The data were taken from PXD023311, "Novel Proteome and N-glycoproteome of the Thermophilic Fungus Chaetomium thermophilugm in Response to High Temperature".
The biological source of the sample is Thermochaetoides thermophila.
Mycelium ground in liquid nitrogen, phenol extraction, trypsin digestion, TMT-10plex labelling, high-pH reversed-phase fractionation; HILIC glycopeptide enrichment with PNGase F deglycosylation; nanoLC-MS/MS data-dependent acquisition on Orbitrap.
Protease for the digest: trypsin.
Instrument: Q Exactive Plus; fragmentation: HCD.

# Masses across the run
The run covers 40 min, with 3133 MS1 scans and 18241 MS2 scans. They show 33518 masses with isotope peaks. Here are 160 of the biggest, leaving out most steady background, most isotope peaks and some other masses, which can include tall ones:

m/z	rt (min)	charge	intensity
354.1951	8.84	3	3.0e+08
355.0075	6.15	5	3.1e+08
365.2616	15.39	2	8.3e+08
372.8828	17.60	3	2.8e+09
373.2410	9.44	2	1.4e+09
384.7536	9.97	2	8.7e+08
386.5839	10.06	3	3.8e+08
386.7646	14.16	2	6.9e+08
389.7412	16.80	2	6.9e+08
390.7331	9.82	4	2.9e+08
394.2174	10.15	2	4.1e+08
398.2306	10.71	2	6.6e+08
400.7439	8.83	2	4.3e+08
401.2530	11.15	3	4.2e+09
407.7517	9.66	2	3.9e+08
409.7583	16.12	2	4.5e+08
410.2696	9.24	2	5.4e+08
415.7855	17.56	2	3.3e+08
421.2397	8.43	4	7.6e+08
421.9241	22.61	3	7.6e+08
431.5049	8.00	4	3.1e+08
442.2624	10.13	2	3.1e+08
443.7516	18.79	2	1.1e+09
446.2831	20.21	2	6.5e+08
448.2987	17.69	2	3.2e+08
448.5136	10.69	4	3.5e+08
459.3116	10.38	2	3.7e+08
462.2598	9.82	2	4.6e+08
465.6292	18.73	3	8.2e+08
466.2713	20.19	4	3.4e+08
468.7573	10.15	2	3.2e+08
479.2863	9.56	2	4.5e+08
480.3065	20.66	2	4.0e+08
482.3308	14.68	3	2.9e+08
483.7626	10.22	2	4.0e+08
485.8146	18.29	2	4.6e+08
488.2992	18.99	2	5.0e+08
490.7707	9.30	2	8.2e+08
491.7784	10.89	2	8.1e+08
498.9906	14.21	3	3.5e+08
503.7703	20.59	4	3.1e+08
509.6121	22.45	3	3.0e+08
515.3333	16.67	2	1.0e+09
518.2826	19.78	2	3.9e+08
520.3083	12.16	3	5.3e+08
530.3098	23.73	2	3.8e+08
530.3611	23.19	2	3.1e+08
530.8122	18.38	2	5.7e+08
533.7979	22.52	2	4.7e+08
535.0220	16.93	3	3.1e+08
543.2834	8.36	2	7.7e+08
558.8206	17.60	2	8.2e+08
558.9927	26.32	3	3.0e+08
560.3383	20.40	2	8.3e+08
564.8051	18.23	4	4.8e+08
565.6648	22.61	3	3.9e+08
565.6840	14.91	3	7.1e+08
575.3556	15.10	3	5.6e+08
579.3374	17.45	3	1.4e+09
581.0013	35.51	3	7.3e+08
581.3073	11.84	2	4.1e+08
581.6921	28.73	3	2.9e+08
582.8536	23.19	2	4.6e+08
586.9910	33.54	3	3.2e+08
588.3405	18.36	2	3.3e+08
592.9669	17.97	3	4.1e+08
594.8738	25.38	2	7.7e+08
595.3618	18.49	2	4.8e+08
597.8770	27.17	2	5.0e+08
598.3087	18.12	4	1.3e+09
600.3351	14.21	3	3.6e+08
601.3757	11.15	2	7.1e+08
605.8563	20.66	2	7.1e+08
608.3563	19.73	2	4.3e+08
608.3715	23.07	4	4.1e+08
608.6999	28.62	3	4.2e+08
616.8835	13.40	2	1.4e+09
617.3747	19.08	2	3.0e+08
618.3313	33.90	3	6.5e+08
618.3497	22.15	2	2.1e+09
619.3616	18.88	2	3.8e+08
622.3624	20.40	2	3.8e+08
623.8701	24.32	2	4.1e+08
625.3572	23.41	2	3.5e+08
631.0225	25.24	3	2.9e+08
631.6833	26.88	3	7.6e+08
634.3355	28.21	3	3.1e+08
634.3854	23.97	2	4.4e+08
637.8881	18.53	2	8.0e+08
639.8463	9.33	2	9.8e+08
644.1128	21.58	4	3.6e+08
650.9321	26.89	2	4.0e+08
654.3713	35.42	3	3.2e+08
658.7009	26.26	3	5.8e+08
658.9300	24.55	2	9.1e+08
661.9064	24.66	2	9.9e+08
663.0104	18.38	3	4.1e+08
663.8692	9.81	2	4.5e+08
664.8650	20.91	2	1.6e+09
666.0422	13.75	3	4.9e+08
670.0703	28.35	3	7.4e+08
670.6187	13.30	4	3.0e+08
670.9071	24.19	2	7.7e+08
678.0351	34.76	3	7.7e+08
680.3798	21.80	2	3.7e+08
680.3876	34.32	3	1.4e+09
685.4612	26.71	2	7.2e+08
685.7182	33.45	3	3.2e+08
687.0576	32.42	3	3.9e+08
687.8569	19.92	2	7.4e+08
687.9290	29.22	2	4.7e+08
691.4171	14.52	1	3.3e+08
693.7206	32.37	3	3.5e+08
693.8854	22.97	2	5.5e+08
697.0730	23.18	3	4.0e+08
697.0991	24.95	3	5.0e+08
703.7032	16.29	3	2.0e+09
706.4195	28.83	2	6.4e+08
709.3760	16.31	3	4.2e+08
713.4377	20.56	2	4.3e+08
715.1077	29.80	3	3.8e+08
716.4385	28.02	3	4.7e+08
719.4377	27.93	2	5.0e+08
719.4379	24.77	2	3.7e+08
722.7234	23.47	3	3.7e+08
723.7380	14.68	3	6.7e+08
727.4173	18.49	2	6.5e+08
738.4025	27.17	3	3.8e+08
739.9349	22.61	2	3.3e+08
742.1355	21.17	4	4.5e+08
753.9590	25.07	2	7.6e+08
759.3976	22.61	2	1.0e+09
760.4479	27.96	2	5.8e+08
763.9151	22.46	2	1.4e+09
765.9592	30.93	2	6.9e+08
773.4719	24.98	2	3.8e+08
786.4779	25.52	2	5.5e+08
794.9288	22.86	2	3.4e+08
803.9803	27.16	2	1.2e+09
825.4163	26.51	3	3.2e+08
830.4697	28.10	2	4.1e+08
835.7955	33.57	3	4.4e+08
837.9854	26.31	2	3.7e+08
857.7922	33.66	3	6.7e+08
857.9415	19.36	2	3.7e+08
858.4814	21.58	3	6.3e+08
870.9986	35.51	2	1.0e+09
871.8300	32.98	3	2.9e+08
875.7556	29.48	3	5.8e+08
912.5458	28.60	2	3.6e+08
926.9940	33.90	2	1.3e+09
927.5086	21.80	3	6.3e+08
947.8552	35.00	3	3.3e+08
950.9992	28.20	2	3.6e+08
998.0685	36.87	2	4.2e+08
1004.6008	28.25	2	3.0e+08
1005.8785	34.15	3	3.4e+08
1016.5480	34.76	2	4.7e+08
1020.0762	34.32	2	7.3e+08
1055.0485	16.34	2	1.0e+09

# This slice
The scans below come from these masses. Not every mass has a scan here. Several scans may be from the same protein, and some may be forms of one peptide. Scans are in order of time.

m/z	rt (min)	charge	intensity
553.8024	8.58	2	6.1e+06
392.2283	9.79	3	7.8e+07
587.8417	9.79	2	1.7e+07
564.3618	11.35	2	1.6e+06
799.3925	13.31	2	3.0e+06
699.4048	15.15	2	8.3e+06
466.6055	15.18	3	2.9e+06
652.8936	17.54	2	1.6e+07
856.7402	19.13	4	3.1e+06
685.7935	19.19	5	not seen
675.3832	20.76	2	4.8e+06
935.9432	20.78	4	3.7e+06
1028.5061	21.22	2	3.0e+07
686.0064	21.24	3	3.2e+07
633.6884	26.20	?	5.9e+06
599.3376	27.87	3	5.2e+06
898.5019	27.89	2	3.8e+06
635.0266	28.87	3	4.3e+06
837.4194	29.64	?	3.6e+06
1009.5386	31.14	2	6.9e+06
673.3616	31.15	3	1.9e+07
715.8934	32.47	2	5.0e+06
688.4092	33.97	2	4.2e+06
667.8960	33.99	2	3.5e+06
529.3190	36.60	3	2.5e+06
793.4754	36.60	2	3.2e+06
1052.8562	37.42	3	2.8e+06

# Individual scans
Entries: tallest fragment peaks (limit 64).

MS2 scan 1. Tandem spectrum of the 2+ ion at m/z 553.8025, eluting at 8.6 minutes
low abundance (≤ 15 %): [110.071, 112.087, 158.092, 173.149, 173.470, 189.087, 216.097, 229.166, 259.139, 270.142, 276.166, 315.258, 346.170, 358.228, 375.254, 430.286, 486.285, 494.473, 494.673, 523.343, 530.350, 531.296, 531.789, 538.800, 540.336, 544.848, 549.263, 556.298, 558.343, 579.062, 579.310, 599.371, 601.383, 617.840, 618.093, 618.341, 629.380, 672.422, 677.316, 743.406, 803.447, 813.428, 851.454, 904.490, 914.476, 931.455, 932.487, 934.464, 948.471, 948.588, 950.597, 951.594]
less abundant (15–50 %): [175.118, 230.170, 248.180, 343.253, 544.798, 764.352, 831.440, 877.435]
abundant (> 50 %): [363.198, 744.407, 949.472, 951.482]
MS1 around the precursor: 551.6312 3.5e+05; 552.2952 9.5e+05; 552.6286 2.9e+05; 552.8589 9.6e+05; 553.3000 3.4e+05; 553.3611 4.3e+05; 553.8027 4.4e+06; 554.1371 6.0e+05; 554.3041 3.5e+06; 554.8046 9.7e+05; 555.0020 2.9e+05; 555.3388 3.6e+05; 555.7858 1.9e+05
Interpretation: [TMT6plex]-ISQADSTR (99%)
Source protein: DNA-directed RNA polymerase II subunit RPB3 (CTHT_0016050, G0S256, Chaetomium thermophilum)
Annotation: 112.09 (immonium R-NH3); 158.09 (y1-NH3); 175.12 (y1); 189.09 (int(ST)); 216.10 (int(SQ)); 230.17 (cleaved tag); 259.14 (y2-NH3); 276.17 (y2); 315.26 (a1); 343.25 (b1); 346.17 (y3-NH3); 363.20 (y3); 430.29 (b2); 530.35 (a3); 540.34 (b3-H2O); 544.80 (parent-H2O 2+); 549.26 (y5); 558.34 (b3); 601.38 (a4); 629.38 (b4); 677.32 (y6); 744.41 (b5); 764.35 (y7); 803.45 (a6); 813.43 (b6-H2O); 831.44 (b6); 904.49 (a7); 914.48 (b7-H2O); 932.49 (b7)

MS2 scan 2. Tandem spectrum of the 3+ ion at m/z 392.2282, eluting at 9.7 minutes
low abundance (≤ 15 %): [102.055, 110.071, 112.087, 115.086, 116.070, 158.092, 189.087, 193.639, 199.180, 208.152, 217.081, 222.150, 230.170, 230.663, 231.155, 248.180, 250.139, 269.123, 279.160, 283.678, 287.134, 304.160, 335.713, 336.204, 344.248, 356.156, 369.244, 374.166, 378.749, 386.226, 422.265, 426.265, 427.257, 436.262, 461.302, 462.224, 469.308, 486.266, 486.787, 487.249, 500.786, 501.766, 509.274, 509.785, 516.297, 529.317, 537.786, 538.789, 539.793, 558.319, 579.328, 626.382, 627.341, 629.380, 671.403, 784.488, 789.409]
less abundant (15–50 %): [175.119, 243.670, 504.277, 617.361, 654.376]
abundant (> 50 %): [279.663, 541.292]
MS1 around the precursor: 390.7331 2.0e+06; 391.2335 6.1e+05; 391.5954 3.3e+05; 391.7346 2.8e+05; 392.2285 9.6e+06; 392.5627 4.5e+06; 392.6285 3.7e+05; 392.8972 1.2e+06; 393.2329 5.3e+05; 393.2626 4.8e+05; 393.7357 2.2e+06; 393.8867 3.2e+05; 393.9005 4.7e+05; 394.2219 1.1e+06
Interpretation: [TMT6plex]-RGDLISER (99%)
Source protein: NADH-ubiquinone oxidoreductase B15 subunit (CTHT_0024350, G0S5C8, Chaetomium thermophilum)
Annotation: 102.06 (immonium E); 112.09 (immonium R-NH3); 158.09 (y1-NH3); 175.12 (y1); 189.09 (int(SE-CO)); 193.64 (b1 2+); 217.08 (int(SE)); 222.15 (b2 2+); 230.17 (cleaved tag); 279.66 (b3 2+); 287.13 (y2-NH3); 304.16 (y2); 336.20 (b4 2+); 374.17 (y3-NH3); 386.23 (parent-H2O 3+); 426.27 (b2-NH3); 427.26 (b6-H2O 2+); 436.26 (b6 2+); 486.27 (y4-H2O); 487.25 (y4-NH3); 500.79 (b7 2+); 504.28 (y4); 541.29 (b3-NH3); 558.32 (b3); 617.36 (y5); 654.38 (b4-NH3); 671.40 (b4); 784.49 (b5); 789.41 (y7)

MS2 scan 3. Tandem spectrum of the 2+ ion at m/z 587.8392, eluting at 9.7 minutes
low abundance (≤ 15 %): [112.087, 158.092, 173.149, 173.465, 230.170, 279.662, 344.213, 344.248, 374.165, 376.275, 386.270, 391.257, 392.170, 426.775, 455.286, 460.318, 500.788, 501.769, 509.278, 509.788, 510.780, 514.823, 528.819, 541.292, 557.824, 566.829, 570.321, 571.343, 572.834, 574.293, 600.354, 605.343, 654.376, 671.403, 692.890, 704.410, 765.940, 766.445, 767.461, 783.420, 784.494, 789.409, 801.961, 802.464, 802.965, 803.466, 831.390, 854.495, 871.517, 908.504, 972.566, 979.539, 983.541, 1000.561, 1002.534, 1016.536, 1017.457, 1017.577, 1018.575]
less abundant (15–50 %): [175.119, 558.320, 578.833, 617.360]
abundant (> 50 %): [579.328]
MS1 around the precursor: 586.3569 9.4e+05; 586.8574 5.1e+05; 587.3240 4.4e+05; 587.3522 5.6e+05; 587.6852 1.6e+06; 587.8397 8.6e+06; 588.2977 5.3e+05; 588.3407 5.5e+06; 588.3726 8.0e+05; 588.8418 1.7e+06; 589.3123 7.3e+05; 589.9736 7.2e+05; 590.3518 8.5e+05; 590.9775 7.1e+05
Same neutral mass as scan 2, in a different charge state and at about the same time. The peaks in common include that scan's b3, b4, b5, b7 2+, y1, y5 and y7.
Interpretation: [TMT6plex]-RGDLISER (99%)
Source protein: NADH-ubiquinone oxidoreductase B15 subunit (CTHT_0024350, G0S5C8, Chaetomium thermophilum)
Annotation: 112.09 (immonium R-NH3); 158.09 (y1-NH3); 175.12 (y1); 230.17 (cleaved tag); 374.17 (y3-NH3); 386.27 (b1); 500.79 (b7 2+); 541.29 (b3-NH3); 558.32 (b3); 578.83 (parent-H2O 2+); 579.33 (parent-NH3 2+); 617.36 (y5); 654.38 (b4-NH3); 671.40 (b4); 767.46 (b5-NH3); 784.49 (b5); 789.41 (y7); 854.50 (b6-NH3); 871.52 (b6); 972.57 (a7); 983.54 (b7-NH3); 1000.56 (b7)

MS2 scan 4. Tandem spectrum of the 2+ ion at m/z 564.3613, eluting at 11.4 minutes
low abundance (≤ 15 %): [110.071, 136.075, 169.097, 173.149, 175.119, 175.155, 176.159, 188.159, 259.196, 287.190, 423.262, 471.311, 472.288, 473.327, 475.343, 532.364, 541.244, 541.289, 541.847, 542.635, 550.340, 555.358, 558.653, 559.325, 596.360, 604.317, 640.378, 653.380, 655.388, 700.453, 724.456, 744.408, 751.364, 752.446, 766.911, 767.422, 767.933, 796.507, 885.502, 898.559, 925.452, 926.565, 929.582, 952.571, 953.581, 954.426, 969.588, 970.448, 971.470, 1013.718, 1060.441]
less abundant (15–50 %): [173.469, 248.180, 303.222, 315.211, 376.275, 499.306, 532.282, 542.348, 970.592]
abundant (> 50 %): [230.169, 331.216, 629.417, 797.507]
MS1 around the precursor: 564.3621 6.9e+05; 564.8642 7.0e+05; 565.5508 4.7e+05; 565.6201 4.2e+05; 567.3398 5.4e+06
Interpretation: [TMT6plex]-TPAPGVK[TMT6plex] (99%)
Source protein: PH domain-containing protein (CTHT_0071110, G0SFK0, Chaetomium thermophilum)
Annotation: 169.10 (int(PA)); 230.17 (cleaved tag); 303.22 (a1); 315.21 (y4 2+); 331.22 (b1); 376.28 (y1); 471.31 (a3); 475.34 (y2); 499.31 (b3); 532.36 (y3); 555.36 (parent-H2O 2+); 596.36 (b4); 629.42 (y4); 653.38 (b5); 700.45 (y5); 724.46 (a6); 752.45 (b6); 797.51 (y6)

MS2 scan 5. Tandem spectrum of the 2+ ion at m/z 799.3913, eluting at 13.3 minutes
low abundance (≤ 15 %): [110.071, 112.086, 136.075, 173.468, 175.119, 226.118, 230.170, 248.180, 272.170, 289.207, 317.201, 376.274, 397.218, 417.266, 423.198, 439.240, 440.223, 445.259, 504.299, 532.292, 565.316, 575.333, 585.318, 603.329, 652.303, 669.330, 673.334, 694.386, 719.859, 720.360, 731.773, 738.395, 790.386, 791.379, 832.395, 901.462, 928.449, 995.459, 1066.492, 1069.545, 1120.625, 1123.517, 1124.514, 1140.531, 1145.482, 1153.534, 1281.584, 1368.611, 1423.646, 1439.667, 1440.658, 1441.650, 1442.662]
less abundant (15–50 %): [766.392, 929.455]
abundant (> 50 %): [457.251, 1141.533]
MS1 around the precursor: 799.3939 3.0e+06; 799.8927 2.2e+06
Interpretation: [TMT6plex]-SQSAYYPDPQGR (99%)
Source protein: SH3b domain-containing protein (CTHT_0064900, G0SG36, Chaetomium thermophilum)
Annotation: 112.09 (immonium R-NH3); 136.08 (immonium Y); 175.12 (y1); 226.12 (int(PQ)); 230.17 (cleaved tag); 289.21 (a1); 317.20 (b1); 417.27 (a2); 439.24 (y4-H2O); 440.22 (y4-NH3); 445.26 (b2); 457.25 (y4); 504.30 (a3); 532.29 (b3); 575.33 (a4); 585.32 (b4-H2O); 603.33 (b4); 652.30 (y6-NH3); 669.33 (y6); 738.40 (a5); 766.39 (b5); 790.39 (parent-H2O 2+); 832.40 (y7); 901.46 (a6); 929.46 (b6); 995.46 (y8); 1066.49 (y9); 1123.52 (b8-H2O); 1124.51 (b8-NH3); 1141.53 (b8); 1153.53 (y10); 1281.58 (y11)

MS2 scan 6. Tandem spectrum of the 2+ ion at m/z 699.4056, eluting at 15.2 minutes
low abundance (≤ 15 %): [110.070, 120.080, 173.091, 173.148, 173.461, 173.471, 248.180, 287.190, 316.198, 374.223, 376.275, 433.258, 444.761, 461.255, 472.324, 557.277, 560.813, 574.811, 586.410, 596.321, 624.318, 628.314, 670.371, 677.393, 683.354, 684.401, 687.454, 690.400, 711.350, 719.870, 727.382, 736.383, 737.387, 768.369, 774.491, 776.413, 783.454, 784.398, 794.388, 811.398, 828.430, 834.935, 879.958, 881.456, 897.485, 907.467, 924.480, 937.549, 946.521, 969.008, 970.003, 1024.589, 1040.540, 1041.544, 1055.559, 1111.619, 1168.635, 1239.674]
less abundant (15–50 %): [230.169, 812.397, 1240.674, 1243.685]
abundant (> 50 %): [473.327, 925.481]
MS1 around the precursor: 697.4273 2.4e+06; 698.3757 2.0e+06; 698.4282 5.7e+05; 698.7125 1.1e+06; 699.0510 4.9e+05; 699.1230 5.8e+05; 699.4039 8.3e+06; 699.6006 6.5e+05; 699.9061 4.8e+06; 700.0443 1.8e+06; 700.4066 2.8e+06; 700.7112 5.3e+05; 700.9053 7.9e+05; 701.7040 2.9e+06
Interpretation: [TMT6plex]-GSSYSTIPK[TMT6plex] (99%)
Source protein: TeaA receptor TeaR (CTHT_0068370, G0SH19, Chaetomium thermophilum)
Annotation: 230.17 (cleaved tag); 287.19 (b1); 374.22 (b2); 376.28 (y1); 433.26 (a3); 461.26 (b3); 473.33 (y2); 586.41 (y3); 596.32 (a4); 624.32 (b4); 683.35 (a5); 687.45 (y4); 690.40 (parent-H2O 2+); 711.35 (b5); 774.49 (y5); 784.40 (a6); 794.39 (b6-H2O); 812.40 (b6); 897.49 (a7); 907.47 (b7-H2O); 925.48 (b7); 937.55 (y6); 1024.59 (y7); 1111.62 (y8)

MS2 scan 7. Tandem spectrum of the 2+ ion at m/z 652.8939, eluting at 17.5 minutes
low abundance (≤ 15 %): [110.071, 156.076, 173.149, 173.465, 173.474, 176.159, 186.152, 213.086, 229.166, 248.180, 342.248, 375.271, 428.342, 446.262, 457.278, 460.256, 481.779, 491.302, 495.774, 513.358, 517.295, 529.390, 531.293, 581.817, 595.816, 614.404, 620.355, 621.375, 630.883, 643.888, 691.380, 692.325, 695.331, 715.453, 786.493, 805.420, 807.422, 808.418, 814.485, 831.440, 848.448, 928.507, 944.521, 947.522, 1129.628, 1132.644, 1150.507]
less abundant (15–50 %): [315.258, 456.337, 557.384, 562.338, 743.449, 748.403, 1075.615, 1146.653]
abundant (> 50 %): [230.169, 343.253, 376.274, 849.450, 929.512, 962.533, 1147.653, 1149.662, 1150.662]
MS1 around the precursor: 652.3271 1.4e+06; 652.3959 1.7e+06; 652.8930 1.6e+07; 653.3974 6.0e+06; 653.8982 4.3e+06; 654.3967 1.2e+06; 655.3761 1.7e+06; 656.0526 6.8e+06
Interpretation: [TMT6plex]-LITGEADK[TMT6plex] (99%)
Source protein: Pre-mRNA-splicing factor PRP46 (CTHT_0008910, G0S066, Chaetomium thermophilum)
Annotation: 230.17 (cleaved tag); 315.26 (a1); 343.25 (b1); 376.27 (y1); 428.34 (a2); 456.34 (b2); 491.30 (y2); 529.39 (a3); 557.38 (b3); 562.34 (y3); 614.40 (b4); 643.89 (parent-H2O 2+); 691.38 (y4); 715.45 (a5); 743.45 (b5); 748.40 (y5); 786.49 (a6); 814.49 (b6); 831.44 (y6-H2O); 849.45 (y6); 929.51 (b7); 944.52 (y7-H2O); 962.53 (y7)

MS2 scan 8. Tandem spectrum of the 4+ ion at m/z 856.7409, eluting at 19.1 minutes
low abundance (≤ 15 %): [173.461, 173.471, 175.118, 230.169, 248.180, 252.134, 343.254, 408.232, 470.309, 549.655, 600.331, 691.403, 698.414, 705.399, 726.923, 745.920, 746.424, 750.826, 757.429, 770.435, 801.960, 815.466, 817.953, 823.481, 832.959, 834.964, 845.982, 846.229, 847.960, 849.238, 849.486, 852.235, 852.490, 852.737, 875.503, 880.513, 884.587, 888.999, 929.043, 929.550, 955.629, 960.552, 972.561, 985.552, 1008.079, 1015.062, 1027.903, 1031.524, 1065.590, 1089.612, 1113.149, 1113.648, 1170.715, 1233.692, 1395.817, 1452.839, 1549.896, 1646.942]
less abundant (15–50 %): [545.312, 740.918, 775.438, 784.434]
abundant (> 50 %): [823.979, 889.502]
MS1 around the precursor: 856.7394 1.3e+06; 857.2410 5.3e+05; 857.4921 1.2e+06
Interpretation: [TMT6plex]-ISDNRPVTSPLASPLPPGPQSQAGK[TMT6plex]PVVR (99%)
Source protein: TeaA receptor TeaR (CTHT_0068370, G0SH19, Chaetomium thermophilum)
Annotation: 175.12 (y1); 230.17 (cleaved tag); 252.13 (int(PPG)); 343.25 (b1); 408.23 (b5 2+); 470.31 (y4); 545.31 (b3); 549.66 (y14 3+); 600.33 (b9 2+); 698.41 (y11 2+); 705.40 (b11 2+); 726.92 (y12 2+); 740.92 (b12 2+); 784.43 (b13 2+); 823.98 (y14 2+); 832.96 (b14 2+); 852.24 (parent-H2O 4+); 852.49 (parent-NH3 4+); 852.74 (parent-NH3 4+ M+1); 880.51 (y15 2+); 884.59 (y6); 889.50 (b15 2+); 929.04 (y16 2+); 929.55 (y16 2+ M+1); 955.63 (y7); 960.55 (y26 3+); 972.56 (y17 2+); 985.55 (b25 3+); 1008.08 (y18 2+); 1015.06 (b18 2+); 1027.90 (y28 3+); 1113.15 (y20 2+); 1113.65 (y20 2+ M+1); 1170.72 (y9); 1395.82 (y11); 1452.84 (y12); 1549.90 (y13); 1646.94 (y14)

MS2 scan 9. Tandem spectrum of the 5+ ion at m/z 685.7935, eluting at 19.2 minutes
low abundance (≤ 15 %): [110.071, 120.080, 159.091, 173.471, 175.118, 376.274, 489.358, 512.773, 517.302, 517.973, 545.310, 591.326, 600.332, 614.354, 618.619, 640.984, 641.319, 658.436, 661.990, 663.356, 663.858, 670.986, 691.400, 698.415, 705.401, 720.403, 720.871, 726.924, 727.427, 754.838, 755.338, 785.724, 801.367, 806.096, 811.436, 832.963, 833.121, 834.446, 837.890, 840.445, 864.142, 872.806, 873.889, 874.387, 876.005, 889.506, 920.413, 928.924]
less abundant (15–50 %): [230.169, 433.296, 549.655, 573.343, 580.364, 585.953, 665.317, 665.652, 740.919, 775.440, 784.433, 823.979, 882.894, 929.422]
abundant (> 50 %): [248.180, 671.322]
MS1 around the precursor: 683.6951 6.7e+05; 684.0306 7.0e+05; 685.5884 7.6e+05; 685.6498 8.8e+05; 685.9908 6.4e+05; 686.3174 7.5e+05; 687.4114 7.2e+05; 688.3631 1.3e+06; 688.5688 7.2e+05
Interpretation: [TMT6plex]-ISDNRPVTSPLASPLPPGPQSQAGK[TMT6plex]PVVR at M+1 (90%)
Source protein: TeaA receptor TeaR (CTHT_0068370, G0SH19, Chaetomium thermophilum)
Annotation: 175.12 (y1); 230.17 (cleaved tag); 517.30 (y13 3+); 545.31 (b3); 549.66 (y14 3+); 591.33 (b9-H2O 2+); 600.33 (b9 2+); 698.42 (y11 2+); 705.40 (b11 2+); 726.92 (y12 2+); 727.43 (y12 2+ M+1); 740.92 (b12 2+); 784.43 (b13 2+); 823.98 (y14 2+); 832.96 (b14 2+); 889.51 (b15 2+)

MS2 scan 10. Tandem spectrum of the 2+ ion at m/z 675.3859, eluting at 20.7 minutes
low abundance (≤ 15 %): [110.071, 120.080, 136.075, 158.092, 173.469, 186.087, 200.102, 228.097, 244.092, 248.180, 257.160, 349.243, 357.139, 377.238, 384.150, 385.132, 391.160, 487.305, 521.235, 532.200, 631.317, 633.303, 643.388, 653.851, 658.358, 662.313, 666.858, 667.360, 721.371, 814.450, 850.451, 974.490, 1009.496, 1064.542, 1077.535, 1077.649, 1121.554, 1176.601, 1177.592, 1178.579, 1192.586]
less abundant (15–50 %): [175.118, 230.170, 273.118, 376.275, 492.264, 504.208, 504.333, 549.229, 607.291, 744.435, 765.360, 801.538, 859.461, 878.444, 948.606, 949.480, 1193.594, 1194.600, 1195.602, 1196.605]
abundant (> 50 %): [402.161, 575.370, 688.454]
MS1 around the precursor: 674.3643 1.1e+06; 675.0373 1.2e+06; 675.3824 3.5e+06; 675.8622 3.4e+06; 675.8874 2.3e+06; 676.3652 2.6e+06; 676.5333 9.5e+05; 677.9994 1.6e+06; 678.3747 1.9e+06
Interpretation: [TMT6plex]-MWDLAAGK[TMT6plex] (85%)
Source protein: Pre-mRNA-splicing factor PRP46 (CTHT_0008910, G0S066, Chaetomium thermophilum)
Annotation: 200.10 (int(AAG)); 230.17 (cleaved tag); 376.28 (y1); 487.31 (y3-NH3); 504.33 (y3); 575.37 (y4); 662.31 (b3); 688.45 (y5); 974.49 (b7)

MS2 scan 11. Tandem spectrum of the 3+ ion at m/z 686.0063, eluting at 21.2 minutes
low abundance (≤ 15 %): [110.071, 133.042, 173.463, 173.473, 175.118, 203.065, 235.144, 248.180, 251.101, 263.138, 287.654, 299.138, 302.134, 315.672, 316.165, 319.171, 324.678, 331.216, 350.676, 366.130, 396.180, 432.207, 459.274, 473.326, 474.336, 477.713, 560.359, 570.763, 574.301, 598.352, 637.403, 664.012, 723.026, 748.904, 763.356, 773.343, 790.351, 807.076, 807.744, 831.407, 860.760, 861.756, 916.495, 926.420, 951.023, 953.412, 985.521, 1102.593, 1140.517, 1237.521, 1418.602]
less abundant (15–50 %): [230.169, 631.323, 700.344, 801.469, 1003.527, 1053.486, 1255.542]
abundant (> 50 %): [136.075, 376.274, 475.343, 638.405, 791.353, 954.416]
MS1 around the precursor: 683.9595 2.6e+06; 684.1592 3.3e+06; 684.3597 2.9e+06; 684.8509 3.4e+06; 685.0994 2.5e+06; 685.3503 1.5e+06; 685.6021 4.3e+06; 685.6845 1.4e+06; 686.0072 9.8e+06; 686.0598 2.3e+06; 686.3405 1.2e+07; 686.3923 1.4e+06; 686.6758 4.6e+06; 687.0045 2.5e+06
Interpretation: [TMT6plex]-TQDGC[Carbamidomethyl]YVSDYYVK[TMT6plex] (99%)
Source protein: SH3b domain-containing protein (CTHT_0064900, G0SG36, Chaetomium thermophilum)
Annotation: 133.04 (immonium C(cam)); 136.08 (immonium Y); 203.07 (int(SD)); 230.17 (cleaved tag); 235.14 (int(YV-CO)); 263.14 (int(YV)); 302.13 (int(VSD)); 331.22 (b1); 366.13 (int(SDY)); 376.27 (y1); 459.27 (b2); 475.34 (y2); 574.30 (b3); 631.32 (b4); 638.41 (y3); 763.36 (a5); 773.34 (b5-H2O); 791.35 (b5); 801.47 (y4); 916.50 (y5); 926.42 (a6); 954.42 (b6); 985.52 (y6-H2O); 1003.53 (y6); 1053.49 (b7); 1102.59 (y7); 1140.52 (b8); 1237.52 (b9-H2O); 1255.54 (b9); 1418.60 (b10)

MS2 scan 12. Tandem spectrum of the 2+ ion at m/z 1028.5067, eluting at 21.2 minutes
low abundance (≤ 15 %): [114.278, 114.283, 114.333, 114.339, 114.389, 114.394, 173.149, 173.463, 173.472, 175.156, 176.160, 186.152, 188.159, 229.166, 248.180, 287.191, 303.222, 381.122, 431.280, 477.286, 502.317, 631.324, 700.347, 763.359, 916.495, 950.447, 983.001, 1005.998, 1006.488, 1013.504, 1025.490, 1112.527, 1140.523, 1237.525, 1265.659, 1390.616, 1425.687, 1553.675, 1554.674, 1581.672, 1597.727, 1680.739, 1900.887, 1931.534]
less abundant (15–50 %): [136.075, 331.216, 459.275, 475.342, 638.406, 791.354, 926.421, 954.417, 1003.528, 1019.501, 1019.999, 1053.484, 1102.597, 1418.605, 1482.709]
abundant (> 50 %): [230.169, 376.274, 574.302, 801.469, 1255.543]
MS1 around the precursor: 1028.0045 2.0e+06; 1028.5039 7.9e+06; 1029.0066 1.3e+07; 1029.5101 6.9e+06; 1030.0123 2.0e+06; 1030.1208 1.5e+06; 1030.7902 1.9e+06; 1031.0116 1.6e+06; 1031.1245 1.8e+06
Same neutral mass as scan 11, at another charge and at about the same time. Shared peaks include scan 11's b10, y1, y2, y3, y4, y5, y6 and y7.
Interpretation: [TMT6plex]-TQDGC[Carbamidomethyl]YVSDYYVK[TMT6plex] (99%)
Source protein: SH3b domain-containing protein (CTHT_0064900, G0SG36, Chaetomium thermophilum)
Annotation: 136.08 (immonium Y); 230.17 (cleaved tag); 303.22 (a1); 331.22 (b1); 376.27 (y1); 381.12 (int(GC[Carbamidomethyl]Y)); 431.28 (a2); 459.28 (b2); 475.34 (y2); 574.30 (b3); 631.32 (b4); 638.41 (y3); 763.36 (a5); 791.35 (b5); 801.47 (y4); 916.50 (y5); 926.42 (a6); 954.42 (b6); 1003.53 (y6); 1019.50 (parent-H2O 2+); 1020.00 (parent-NH3 2+); 1025.49 (a7); 1053.48 (b7); 1102.60 (y7); 1112.53 (a8); 1140.52 (b8); 1237.53 (b9-H2O); 1255.54 (b9); 1265.66 (y8); 1390.62 (a10); 1418.61 (b10); 1425.69 (y9); 1482.71 (y10); 1553.68 (a11); 1554.67 (a11 M+1); 1581.67 (b11); 1597.73 (y11); 1680.74 (b12)

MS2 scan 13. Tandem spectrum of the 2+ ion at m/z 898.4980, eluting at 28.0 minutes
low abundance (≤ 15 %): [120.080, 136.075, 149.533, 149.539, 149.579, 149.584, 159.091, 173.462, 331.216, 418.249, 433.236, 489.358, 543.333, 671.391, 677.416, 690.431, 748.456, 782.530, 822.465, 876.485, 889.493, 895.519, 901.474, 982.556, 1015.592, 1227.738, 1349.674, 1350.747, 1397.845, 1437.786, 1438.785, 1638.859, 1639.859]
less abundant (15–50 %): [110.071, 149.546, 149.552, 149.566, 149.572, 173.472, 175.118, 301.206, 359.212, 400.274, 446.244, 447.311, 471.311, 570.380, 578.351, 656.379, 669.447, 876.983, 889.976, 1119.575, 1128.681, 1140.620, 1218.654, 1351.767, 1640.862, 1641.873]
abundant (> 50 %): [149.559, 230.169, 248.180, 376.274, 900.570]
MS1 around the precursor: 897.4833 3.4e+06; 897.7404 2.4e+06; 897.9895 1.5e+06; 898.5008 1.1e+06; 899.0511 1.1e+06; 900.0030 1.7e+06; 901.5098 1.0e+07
Interpretation: [TMT6plex]-ESPLGTSFAVMAK[TMT6plex] (90%)
Source protein: propanoyl-CoA C-acyltransferase (CTHT_0001440, G0RZ23, Chaetomium thermophilum)
Annotation: 120.08 (immonium F); 230.17 (cleaved tag); 331.22 (a1); 359.21 (b1); 376.27 (y1); 418.25 (a2); 446.24 (b2); 447.31 (y2); 578.35 (y3); 656.38 (b4); 677.42 (y4); 748.46 (y5); 889.49 (parent-H2O 2+); 889.98 (parent-NH3 2+); 895.52 (y6); 901.47 (b7); 982.56 (y7); 1119.58 (b9); 1140.62 (y9); 1218.65 (b10); 1349.67 (b11); 1350.75 (y11); 1437.79 (y12); 1438.79 (y12 M+1)

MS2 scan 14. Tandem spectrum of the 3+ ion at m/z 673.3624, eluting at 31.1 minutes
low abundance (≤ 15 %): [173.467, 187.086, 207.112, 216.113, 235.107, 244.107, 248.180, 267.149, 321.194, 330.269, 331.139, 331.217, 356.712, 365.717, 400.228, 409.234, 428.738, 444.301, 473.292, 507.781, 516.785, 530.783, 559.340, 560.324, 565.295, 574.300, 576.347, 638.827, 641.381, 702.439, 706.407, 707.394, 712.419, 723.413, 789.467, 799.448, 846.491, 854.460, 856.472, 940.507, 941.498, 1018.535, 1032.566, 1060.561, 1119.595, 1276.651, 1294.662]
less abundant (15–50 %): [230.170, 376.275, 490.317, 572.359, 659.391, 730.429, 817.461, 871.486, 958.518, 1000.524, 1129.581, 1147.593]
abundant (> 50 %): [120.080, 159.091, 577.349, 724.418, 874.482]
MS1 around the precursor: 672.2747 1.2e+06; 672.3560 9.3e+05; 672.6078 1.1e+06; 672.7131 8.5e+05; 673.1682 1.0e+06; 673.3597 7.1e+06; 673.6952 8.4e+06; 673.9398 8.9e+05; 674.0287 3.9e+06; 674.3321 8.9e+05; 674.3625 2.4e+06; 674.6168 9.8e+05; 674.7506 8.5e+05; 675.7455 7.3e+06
Interpretation: [TMT6plex]-TLQSASGWSFFSNK[TMT6plex] (99%)
Source protein: Vesicular-fusion protein sec17-like protein (CTHT_0008760, G0S051, Chaetomium thermophilum)
Annotation: 120.08 (immonium F); 159.09 (immonium W); 207.11 (int(SF-CO)); 216.11 (int(GW-CO)); 230.17 (cleaved tag); 235.11 (int(SF)); 244.11 (int(GW)); 331.14 (int(SGW)); 331.22 (b1); 376.28 (y1); 444.30 (b2); 473.29 (y2-NH3); 490.32 (y2); 559.34 (y3-H2O); 560.32 (y3-NH3); 572.36 (b3); 577.35 (y3); 641.38 (b4-H2O); 659.39 (b4); 702.44 (a5); 706.41 (y4-H2O); 707.39 (y4-NH3); 712.42 (b5-H2O); 724.42 (y4); 730.43 (b5); 789.47 (a6); 799.45 (b6-H2O); 817.46 (b6); 846.49 (a7); 854.46 (y5-NH3); 856.47 (b7-H2O); 871.49 (y5); 874.48 (b7); 940.51 (y6-H2O); 941.50 (y6-NH3); 958.52 (y6); 1032.57 (a8); 1060.56 (b8); 1119.60 (a9); 1129.58 (b9-H2O); 1147.59 (b9); 1276.65 (b10-H2O); 1294.66 (b10)

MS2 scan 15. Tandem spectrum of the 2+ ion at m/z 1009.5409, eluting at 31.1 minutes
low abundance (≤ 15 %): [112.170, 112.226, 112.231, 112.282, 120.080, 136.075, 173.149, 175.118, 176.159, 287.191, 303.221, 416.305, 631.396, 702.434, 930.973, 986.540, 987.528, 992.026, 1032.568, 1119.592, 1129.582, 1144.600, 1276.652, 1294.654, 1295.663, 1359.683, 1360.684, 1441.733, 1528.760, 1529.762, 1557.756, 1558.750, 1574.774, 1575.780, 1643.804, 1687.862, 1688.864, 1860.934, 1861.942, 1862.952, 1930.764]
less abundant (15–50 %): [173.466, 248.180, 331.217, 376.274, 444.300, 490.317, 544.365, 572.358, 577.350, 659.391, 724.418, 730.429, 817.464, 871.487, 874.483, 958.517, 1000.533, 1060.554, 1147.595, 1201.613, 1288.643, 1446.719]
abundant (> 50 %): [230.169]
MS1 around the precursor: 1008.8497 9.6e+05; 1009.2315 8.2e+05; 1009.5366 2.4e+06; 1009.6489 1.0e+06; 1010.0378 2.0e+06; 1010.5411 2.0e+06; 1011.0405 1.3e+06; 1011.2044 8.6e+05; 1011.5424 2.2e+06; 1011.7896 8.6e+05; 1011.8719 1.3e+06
The same neutral mass as scan 14, at another charge and at about the same time. The peaks in common include that scan's b9, b10, y1, y2, y3, y4, y5 and y6.
Interpretation: [TMT6plex]-TLQSASGWSFFSNK[TMT6plex] (99%)
Source protein: Vesicular-fusion protein sec17-like protein (CTHT_0008760, G0S051, Chaetomium thermophilum)
Annotation: 120.08 (immonium F); 230.17 (cleaved tag); 303.22 (a1); 331.22 (b1); 376.27 (y1); 416.31 (a2); 444.30 (b2); 490.32 (y2); 544.37 (a3); 572.36 (b3); 577.35 (y3); 631.40 (a4); 659.39 (b4); 702.43 (a5); 724.42 (y4); 730.43 (b5); 817.46 (b6); 871.49 (y5); 874.48 (b7); 958.52 (y6); 1000.53 (parent-H2O 2+); 1032.57 (a8); 1060.55 (b8); 1119.59 (a9); 1129.58 (b9-H2O); 1144.60 (y7); 1147.60 (b9); 1201.61 (y8); 1276.65 (b10-H2O); 1288.64 (y9); 1294.65 (b10); 1295.66 (b10 M+1); 1359.68 (y10); 1360.68 (y10 M+1); 1441.73 (b11); 1446.72 (y11); 1528.76 (b12); 1529.76 (b12 M+1); 1557.76 (y12-NH3); 1558.75 (y12-NH3 M+1); 1574.77 (y12); 1575.78 (y12 M+1); 1687.86 (y13); 1688.86 (y13 M+1)

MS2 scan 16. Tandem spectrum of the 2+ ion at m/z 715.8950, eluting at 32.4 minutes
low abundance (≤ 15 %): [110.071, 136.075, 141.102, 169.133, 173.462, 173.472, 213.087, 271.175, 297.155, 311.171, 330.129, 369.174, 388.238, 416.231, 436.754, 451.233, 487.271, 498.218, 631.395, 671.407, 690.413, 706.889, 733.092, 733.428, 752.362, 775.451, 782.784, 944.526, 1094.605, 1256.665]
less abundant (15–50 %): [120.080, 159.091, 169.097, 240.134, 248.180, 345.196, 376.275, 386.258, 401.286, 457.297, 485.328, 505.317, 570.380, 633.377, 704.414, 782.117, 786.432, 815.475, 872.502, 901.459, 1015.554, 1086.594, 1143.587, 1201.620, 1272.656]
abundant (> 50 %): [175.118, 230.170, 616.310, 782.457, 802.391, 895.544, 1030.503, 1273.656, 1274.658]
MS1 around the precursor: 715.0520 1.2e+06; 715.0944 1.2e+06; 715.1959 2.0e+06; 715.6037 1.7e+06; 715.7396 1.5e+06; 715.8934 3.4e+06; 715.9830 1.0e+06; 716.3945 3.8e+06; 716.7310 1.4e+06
Interpretation: [TMT6plex]-DAAEWVELIR (99%)
Source protein: PH domain-containing protein (CTHT_0071110, G0SFK0, Chaetomium thermophilum)
Annotation: 159.09 (immonium W); 175.12 (y1); 230.17 (cleaved tag); 271.18 (y2-NH3); 345.20 (b1); 388.24 (a2); 401.29 (y3); 416.23 (b2); 487.27 (b3); 616.31 (b4); 706.89 (parent-H2O 2+); 802.39 (b5); 815.48 (y6); 901.46 (b6); 944.53 (y7); 1015.55 (y8); 1030.50 (b7); 1086.59 (y9); 1143.59 (b8); 1256.67 (b9)

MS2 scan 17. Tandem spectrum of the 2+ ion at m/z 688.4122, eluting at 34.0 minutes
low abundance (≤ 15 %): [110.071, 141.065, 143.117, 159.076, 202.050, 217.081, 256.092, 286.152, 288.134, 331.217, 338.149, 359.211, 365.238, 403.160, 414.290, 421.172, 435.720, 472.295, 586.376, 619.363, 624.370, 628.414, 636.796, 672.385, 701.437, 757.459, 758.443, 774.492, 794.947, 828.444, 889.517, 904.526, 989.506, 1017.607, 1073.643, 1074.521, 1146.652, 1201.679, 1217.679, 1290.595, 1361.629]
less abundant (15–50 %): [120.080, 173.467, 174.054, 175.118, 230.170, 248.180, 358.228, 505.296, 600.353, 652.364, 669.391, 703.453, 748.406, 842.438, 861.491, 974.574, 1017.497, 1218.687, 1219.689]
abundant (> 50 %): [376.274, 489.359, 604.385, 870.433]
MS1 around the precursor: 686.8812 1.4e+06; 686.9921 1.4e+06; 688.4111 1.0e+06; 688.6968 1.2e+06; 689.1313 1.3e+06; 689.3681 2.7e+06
Interpretation: [TMT6plex]-ELFELLVQR (99%)
Source protein: Class E vacuolar protein-sorting machinery protein HSE1 (CTHT_0022990, G0S4I9, Chaetomium thermophilum)
Annotation: 120.08 (immonium F); 175.12 (y1); 230.17 (cleaved tag); 286.15 (y2-NH3); 331.22 (a1); 359.21 (b1); 472.30 (b2); 619.36 (b3); 628.41 (y5); 748.41 (b4); 757.46 (y6); 861.49 (b5); 904.53 (y7); 974.57 (b6); 1017.61 (y8); 1073.64 (b7)

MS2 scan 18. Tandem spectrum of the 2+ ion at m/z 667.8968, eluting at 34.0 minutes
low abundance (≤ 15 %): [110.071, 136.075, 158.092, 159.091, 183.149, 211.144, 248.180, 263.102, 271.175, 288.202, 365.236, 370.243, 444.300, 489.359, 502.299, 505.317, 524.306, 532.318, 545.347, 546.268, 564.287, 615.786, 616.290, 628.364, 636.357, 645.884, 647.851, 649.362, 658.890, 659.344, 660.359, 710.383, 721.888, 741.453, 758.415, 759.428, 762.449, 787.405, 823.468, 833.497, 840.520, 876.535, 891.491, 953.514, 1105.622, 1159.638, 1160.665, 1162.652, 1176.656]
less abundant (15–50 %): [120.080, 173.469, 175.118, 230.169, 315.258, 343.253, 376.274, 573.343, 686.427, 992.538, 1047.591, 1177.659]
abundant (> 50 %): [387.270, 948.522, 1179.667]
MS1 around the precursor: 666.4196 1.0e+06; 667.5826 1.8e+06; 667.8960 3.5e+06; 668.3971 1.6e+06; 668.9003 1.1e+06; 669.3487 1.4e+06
Interpretation: [TMT6plex]-ITELFDVIR (99%)
Source protein: Spindle pole body component (CTHT_0029590, G0S8E4, Chaetomium thermophilum)
Annotation: 120.08 (immonium F); 158.09 (y1-NH3); 175.12 (y1); 230.17 (cleaved tag); 263.10 (int(FD)); 271.18 (y2-NH3); 288.20 (y2); 315.26 (a1); 343.25 (b1); 370.24 (y3-NH3); 387.27 (y3); 444.30 (b2); 502.30 (y4); 545.35 (a3); 573.34 (b3); 649.36 (y5); 658.89 (parent-H2O 2+); 686.43 (b4); 762.45 (y6); 833.50 (b5); 891.49 (y7); 948.52 (b6); 992.54 (y8); 1047.59 (b7); 1160.67 (b8)

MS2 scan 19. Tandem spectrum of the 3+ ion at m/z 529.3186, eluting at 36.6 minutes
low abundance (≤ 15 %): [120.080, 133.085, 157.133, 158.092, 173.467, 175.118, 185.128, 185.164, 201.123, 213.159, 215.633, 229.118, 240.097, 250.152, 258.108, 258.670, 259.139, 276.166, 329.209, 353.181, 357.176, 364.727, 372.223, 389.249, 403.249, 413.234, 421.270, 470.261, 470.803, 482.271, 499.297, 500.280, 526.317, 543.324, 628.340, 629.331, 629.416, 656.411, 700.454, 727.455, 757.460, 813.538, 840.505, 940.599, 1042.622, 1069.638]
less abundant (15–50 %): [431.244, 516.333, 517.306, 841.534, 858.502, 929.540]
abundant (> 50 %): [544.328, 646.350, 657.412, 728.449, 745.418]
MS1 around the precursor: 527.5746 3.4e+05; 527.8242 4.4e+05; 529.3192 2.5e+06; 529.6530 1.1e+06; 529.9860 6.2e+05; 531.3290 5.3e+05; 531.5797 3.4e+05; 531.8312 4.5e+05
Interpretation: [TMT6plex]-GGSLIALVEQLTR (99%)
Source protein: Class E vacuolar protein-sorting machinery protein HSE1 (CTHT_0022990, G0S4I9, Chaetomium thermophilum)
Annotation: 157.13 (int(IA-CO)); 158.09 (y1-NH3); 175.12 (y1); 185.13 (int(IA)); 185.16 (int(LV-CO)); 201.12 (int(SL)); 213.16 (int(LV)); 229.12 (int(VE)); 240.10 (int(EQ-H2O)); 250.15 (y4-H2O 2+); 258.11 (int(EQ)); 259.14 (y2-NH3); 276.17 (y2); 357.18 (int(VEQ)); 372.22 (y3-NH3); 389.25 (y3); 403.25 (a3); 413.23 (b3-H2O); 431.24 (b3); 470.26 (int(LVEQ)); 499.30 (y4-H2O); 500.28 (y4-NH3); 516.33 (a4); 517.31 (y4); 526.32 (b4-H2O); 544.33 (b4); 628.34 (y5-H2O); 629.42 (a5); 646.35 (y5); 657.41 (b5); 700.45 (a6); 728.45 (b6); 745.42 (y6); 813.54 (a7); 841.53 (b7); 858.50 (y7); 929.54 (y8); 940.60 (b8); 1042.62 (y9); 1069.64 (b9)

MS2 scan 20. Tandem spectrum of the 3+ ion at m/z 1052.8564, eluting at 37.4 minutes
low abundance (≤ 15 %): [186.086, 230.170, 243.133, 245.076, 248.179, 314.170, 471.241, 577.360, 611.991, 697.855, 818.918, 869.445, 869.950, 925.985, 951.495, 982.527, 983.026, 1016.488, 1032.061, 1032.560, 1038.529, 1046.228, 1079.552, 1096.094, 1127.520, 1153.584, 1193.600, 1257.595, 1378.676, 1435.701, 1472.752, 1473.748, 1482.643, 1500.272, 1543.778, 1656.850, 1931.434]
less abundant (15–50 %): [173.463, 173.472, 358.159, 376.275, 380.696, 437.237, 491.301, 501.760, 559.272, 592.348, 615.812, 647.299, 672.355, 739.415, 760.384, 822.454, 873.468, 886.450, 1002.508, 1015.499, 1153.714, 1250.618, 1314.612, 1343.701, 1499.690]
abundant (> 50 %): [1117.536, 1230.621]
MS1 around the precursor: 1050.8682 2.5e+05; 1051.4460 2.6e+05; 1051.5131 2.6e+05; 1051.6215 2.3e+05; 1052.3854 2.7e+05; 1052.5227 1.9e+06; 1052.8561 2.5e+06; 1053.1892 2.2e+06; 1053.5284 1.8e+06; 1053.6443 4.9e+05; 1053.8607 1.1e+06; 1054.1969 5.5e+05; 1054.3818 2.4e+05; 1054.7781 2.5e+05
Interpretation: [TMT6plex]-EC[Carbamidomethyl]QLLEDLIEAIGQGNQEM[Oxidation]FTDK[TMT6plex] at M+1 (99%)
Source protein: Vesicular-fusion protein sec17-like protein (CTHT_0008760, G0S051, Chaetomium thermophilum)
Annotation: 186.09 (int(GQ)); 230.17 (cleaved tag); 243.13 (int(LE)); 245.08 (int(ED)); 314.17 (int(IEA)); 358.16 (int(LED)); 376.28 (y1); 471.24 (int(LLED)); 491.30 (y2); 592.35 (y3); 647.30 (b3); 739.42 (y4); 760.38 (b4); 822.45 (y5-CH4SO); 873.47 (b5); 886.45 (y5); 951.50 (y6-CH4SO); 1002.51 (b6); 1015.50 (y6); 1079.55 (y7-CH4SO); 1117.54 (b7); 1193.60 (y8-CH4SO); 1230.62 (b8); 1250.62 (y9-CH4SO); 1257.60 (y8); 1314.61 (y9); 1343.70 (b9); 1378.68 (y10-CH4SO); 1435.70 (y11-CH4SO); 1472.75 (b10); 1473.75 (b10 M+1); 1499.69 (y11); 1543.78 (b11); 1656.85 (b12)

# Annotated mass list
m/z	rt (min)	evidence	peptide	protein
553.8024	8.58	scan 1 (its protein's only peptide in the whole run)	[TMT6plex]-ISQADSTR	DNA-directed RNA polymerase II subunit RPB3 (G0S256) (rests on one peptide)
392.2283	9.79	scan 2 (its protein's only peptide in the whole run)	[TMT6plex]-RGDLISER	NADH-ubiquinone oxidoreductase B15 subunit (G0S5C8) (rests on one peptide)
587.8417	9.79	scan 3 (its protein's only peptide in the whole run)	[TMT6plex]-RGDLISER	NADH-ubiquinone oxidoreductase B15 subunit (G0S5C8) (rests on one peptide)
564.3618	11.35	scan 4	[TMT6plex]-TPAPGVK[TMT6plex]	PH domain-containing protein (G0SFK0)
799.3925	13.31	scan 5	[TMT6plex]-SQSAYYPDPQGR	SH3b domain-containing protein (G0SG36)
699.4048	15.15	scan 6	[TMT6plex]-GSSYSTIPK[TMT6plex]	TeaA receptor TeaR (G0SH19)
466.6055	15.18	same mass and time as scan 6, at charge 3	[TMT6plex]-GSSYSTIPK[TMT6plex]	TeaA receptor TeaR (G0SH19)
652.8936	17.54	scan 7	[TMT6plex]-LITGEADK[TMT6plex]	Pre-mRNA-splicing factor PRP46 (G0S066)
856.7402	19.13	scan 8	[TMT6plex]-ISDNRPVTSPLASPLPPGPQSQAGK[TMT6plex]PVVR	TeaA receptor TeaR (G0SH19)
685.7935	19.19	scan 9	[TMT6plex]-ISDNRPVTSPLASPLPPGPQSQAGK[TMT6plex]PVVR at M+1	TeaA receptor TeaR (G0SH19)
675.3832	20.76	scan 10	[TMT6plex]-MWDLAAGK[TMT6plex]	Pre-mRNA-splicing factor PRP46 (G0S066)
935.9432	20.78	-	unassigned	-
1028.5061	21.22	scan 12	[TMT6plex]-TQDGC[Carbamidomethyl]YVSDYYVK[TMT6plex]	SH3b domain-containing protein (G0SG36)
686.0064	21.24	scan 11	[TMT6plex]-TQDGC[Carbamidomethyl]YVSDYYVK[TMT6plex]	SH3b domain-containing protein (G0SG36)
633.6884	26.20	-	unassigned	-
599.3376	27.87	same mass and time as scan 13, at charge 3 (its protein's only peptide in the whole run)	[TMT6plex]-ESPLGTSFAVMAK[TMT6plex]	propanoyl-CoA C-acyltransferase (G0RZ23) (rests on one peptide)
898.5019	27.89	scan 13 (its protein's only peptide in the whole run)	[TMT6plex]-ESPLGTSFAVMAK[TMT6plex]	propanoyl-CoA C-acyltransferase (G0RZ23) (rests on one peptide)
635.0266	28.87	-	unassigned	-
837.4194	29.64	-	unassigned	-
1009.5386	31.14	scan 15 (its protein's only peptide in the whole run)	[TMT6plex]-TLQSASGWSFFSNK[TMT6plex]	Vesicular-fusion protein sec17-like protein (G0S051) (rests on one peptide)
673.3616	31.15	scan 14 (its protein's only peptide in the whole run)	[TMT6plex]-TLQSASGWSFFSNK[TMT6plex]	Vesicular-fusion protein sec17-like protein (G0S051) (rests on one peptide)
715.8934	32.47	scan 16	[TMT6plex]-DAAEWVELIR	PH domain-containing protein (G0SFK0)
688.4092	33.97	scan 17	[TMT6plex]-ELFELLVQR	Class E vacuolar protein-sorting machinery protein HSE1 (G0S4I9)
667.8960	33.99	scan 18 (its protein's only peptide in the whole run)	[TMT6plex]-ITELFDVIR	Spindle pole body component (G0S8E4) (rests on one peptide)
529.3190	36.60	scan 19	[TMT6plex]-GGSLIALVEQLTR	Class E vacuolar protein-sorting machinery protein HSE1 (G0S4I9)
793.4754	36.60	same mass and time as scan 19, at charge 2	[TMT6plex]-GGSLIALVEQLTR	Class E vacuolar protein-sorting machinery protein HSE1 (G0S4I9)
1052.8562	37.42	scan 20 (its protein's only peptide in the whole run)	[TMT6plex]-EC[Carbamidomethyl]QLLEDLIEAIGQGNQEM[Oxidation]FTDK[TMT6plex] at M+1	Vesicular-fusion protein sec17-like protein (G0S051) (rests on one peptide)

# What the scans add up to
- Scans 4 and 16: 2 peptides of PH domain-containing protein (CTHT_0071110, G0SFK0, Chaetomium thermophilum). These scans cover residues 135-144 and 305-311 of its 483 residues.
- Scans 5, 11 and 12: 2 peptides of SH3b domain-containing protein (CTHT_0064900, G0SG36, Chaetomium thermophilum). These scans cover residues 69-81 and 132-143 of its 253 residues.
- Scans 6, 8 and 9: 2 peptides of TeaA receptor TeaR (CTHT_0068370, G0SH19, Chaetomium thermophilum). These scans cover residues 444-481 of its 501 residues.
- Scans 7 and 10: 2 peptides of Pre-mRNA-splicing factor PRP46 (CTHT_0008910, G0S066, Chaetomium thermophilum). These scans cover residues 339-346 and 460-467 of its 496 residues.
- Scans 14, 15 and 20: 2 peptides of Vesicular-fusion protein sec17-like protein (CTHT_0008760, G0S051, Chaetomium thermophilum). These scans cover residues 15-28 and 236-258 of its 291 residues.
- Scans 17 and 19: 2 peptides of Class E vacuolar protein-sorting machinery protein HSE1 (CTHT_0022990, G0S4I9, Chaetomium thermophilum). These scans cover residues 804-816 and 840-848 of its 1204 residues.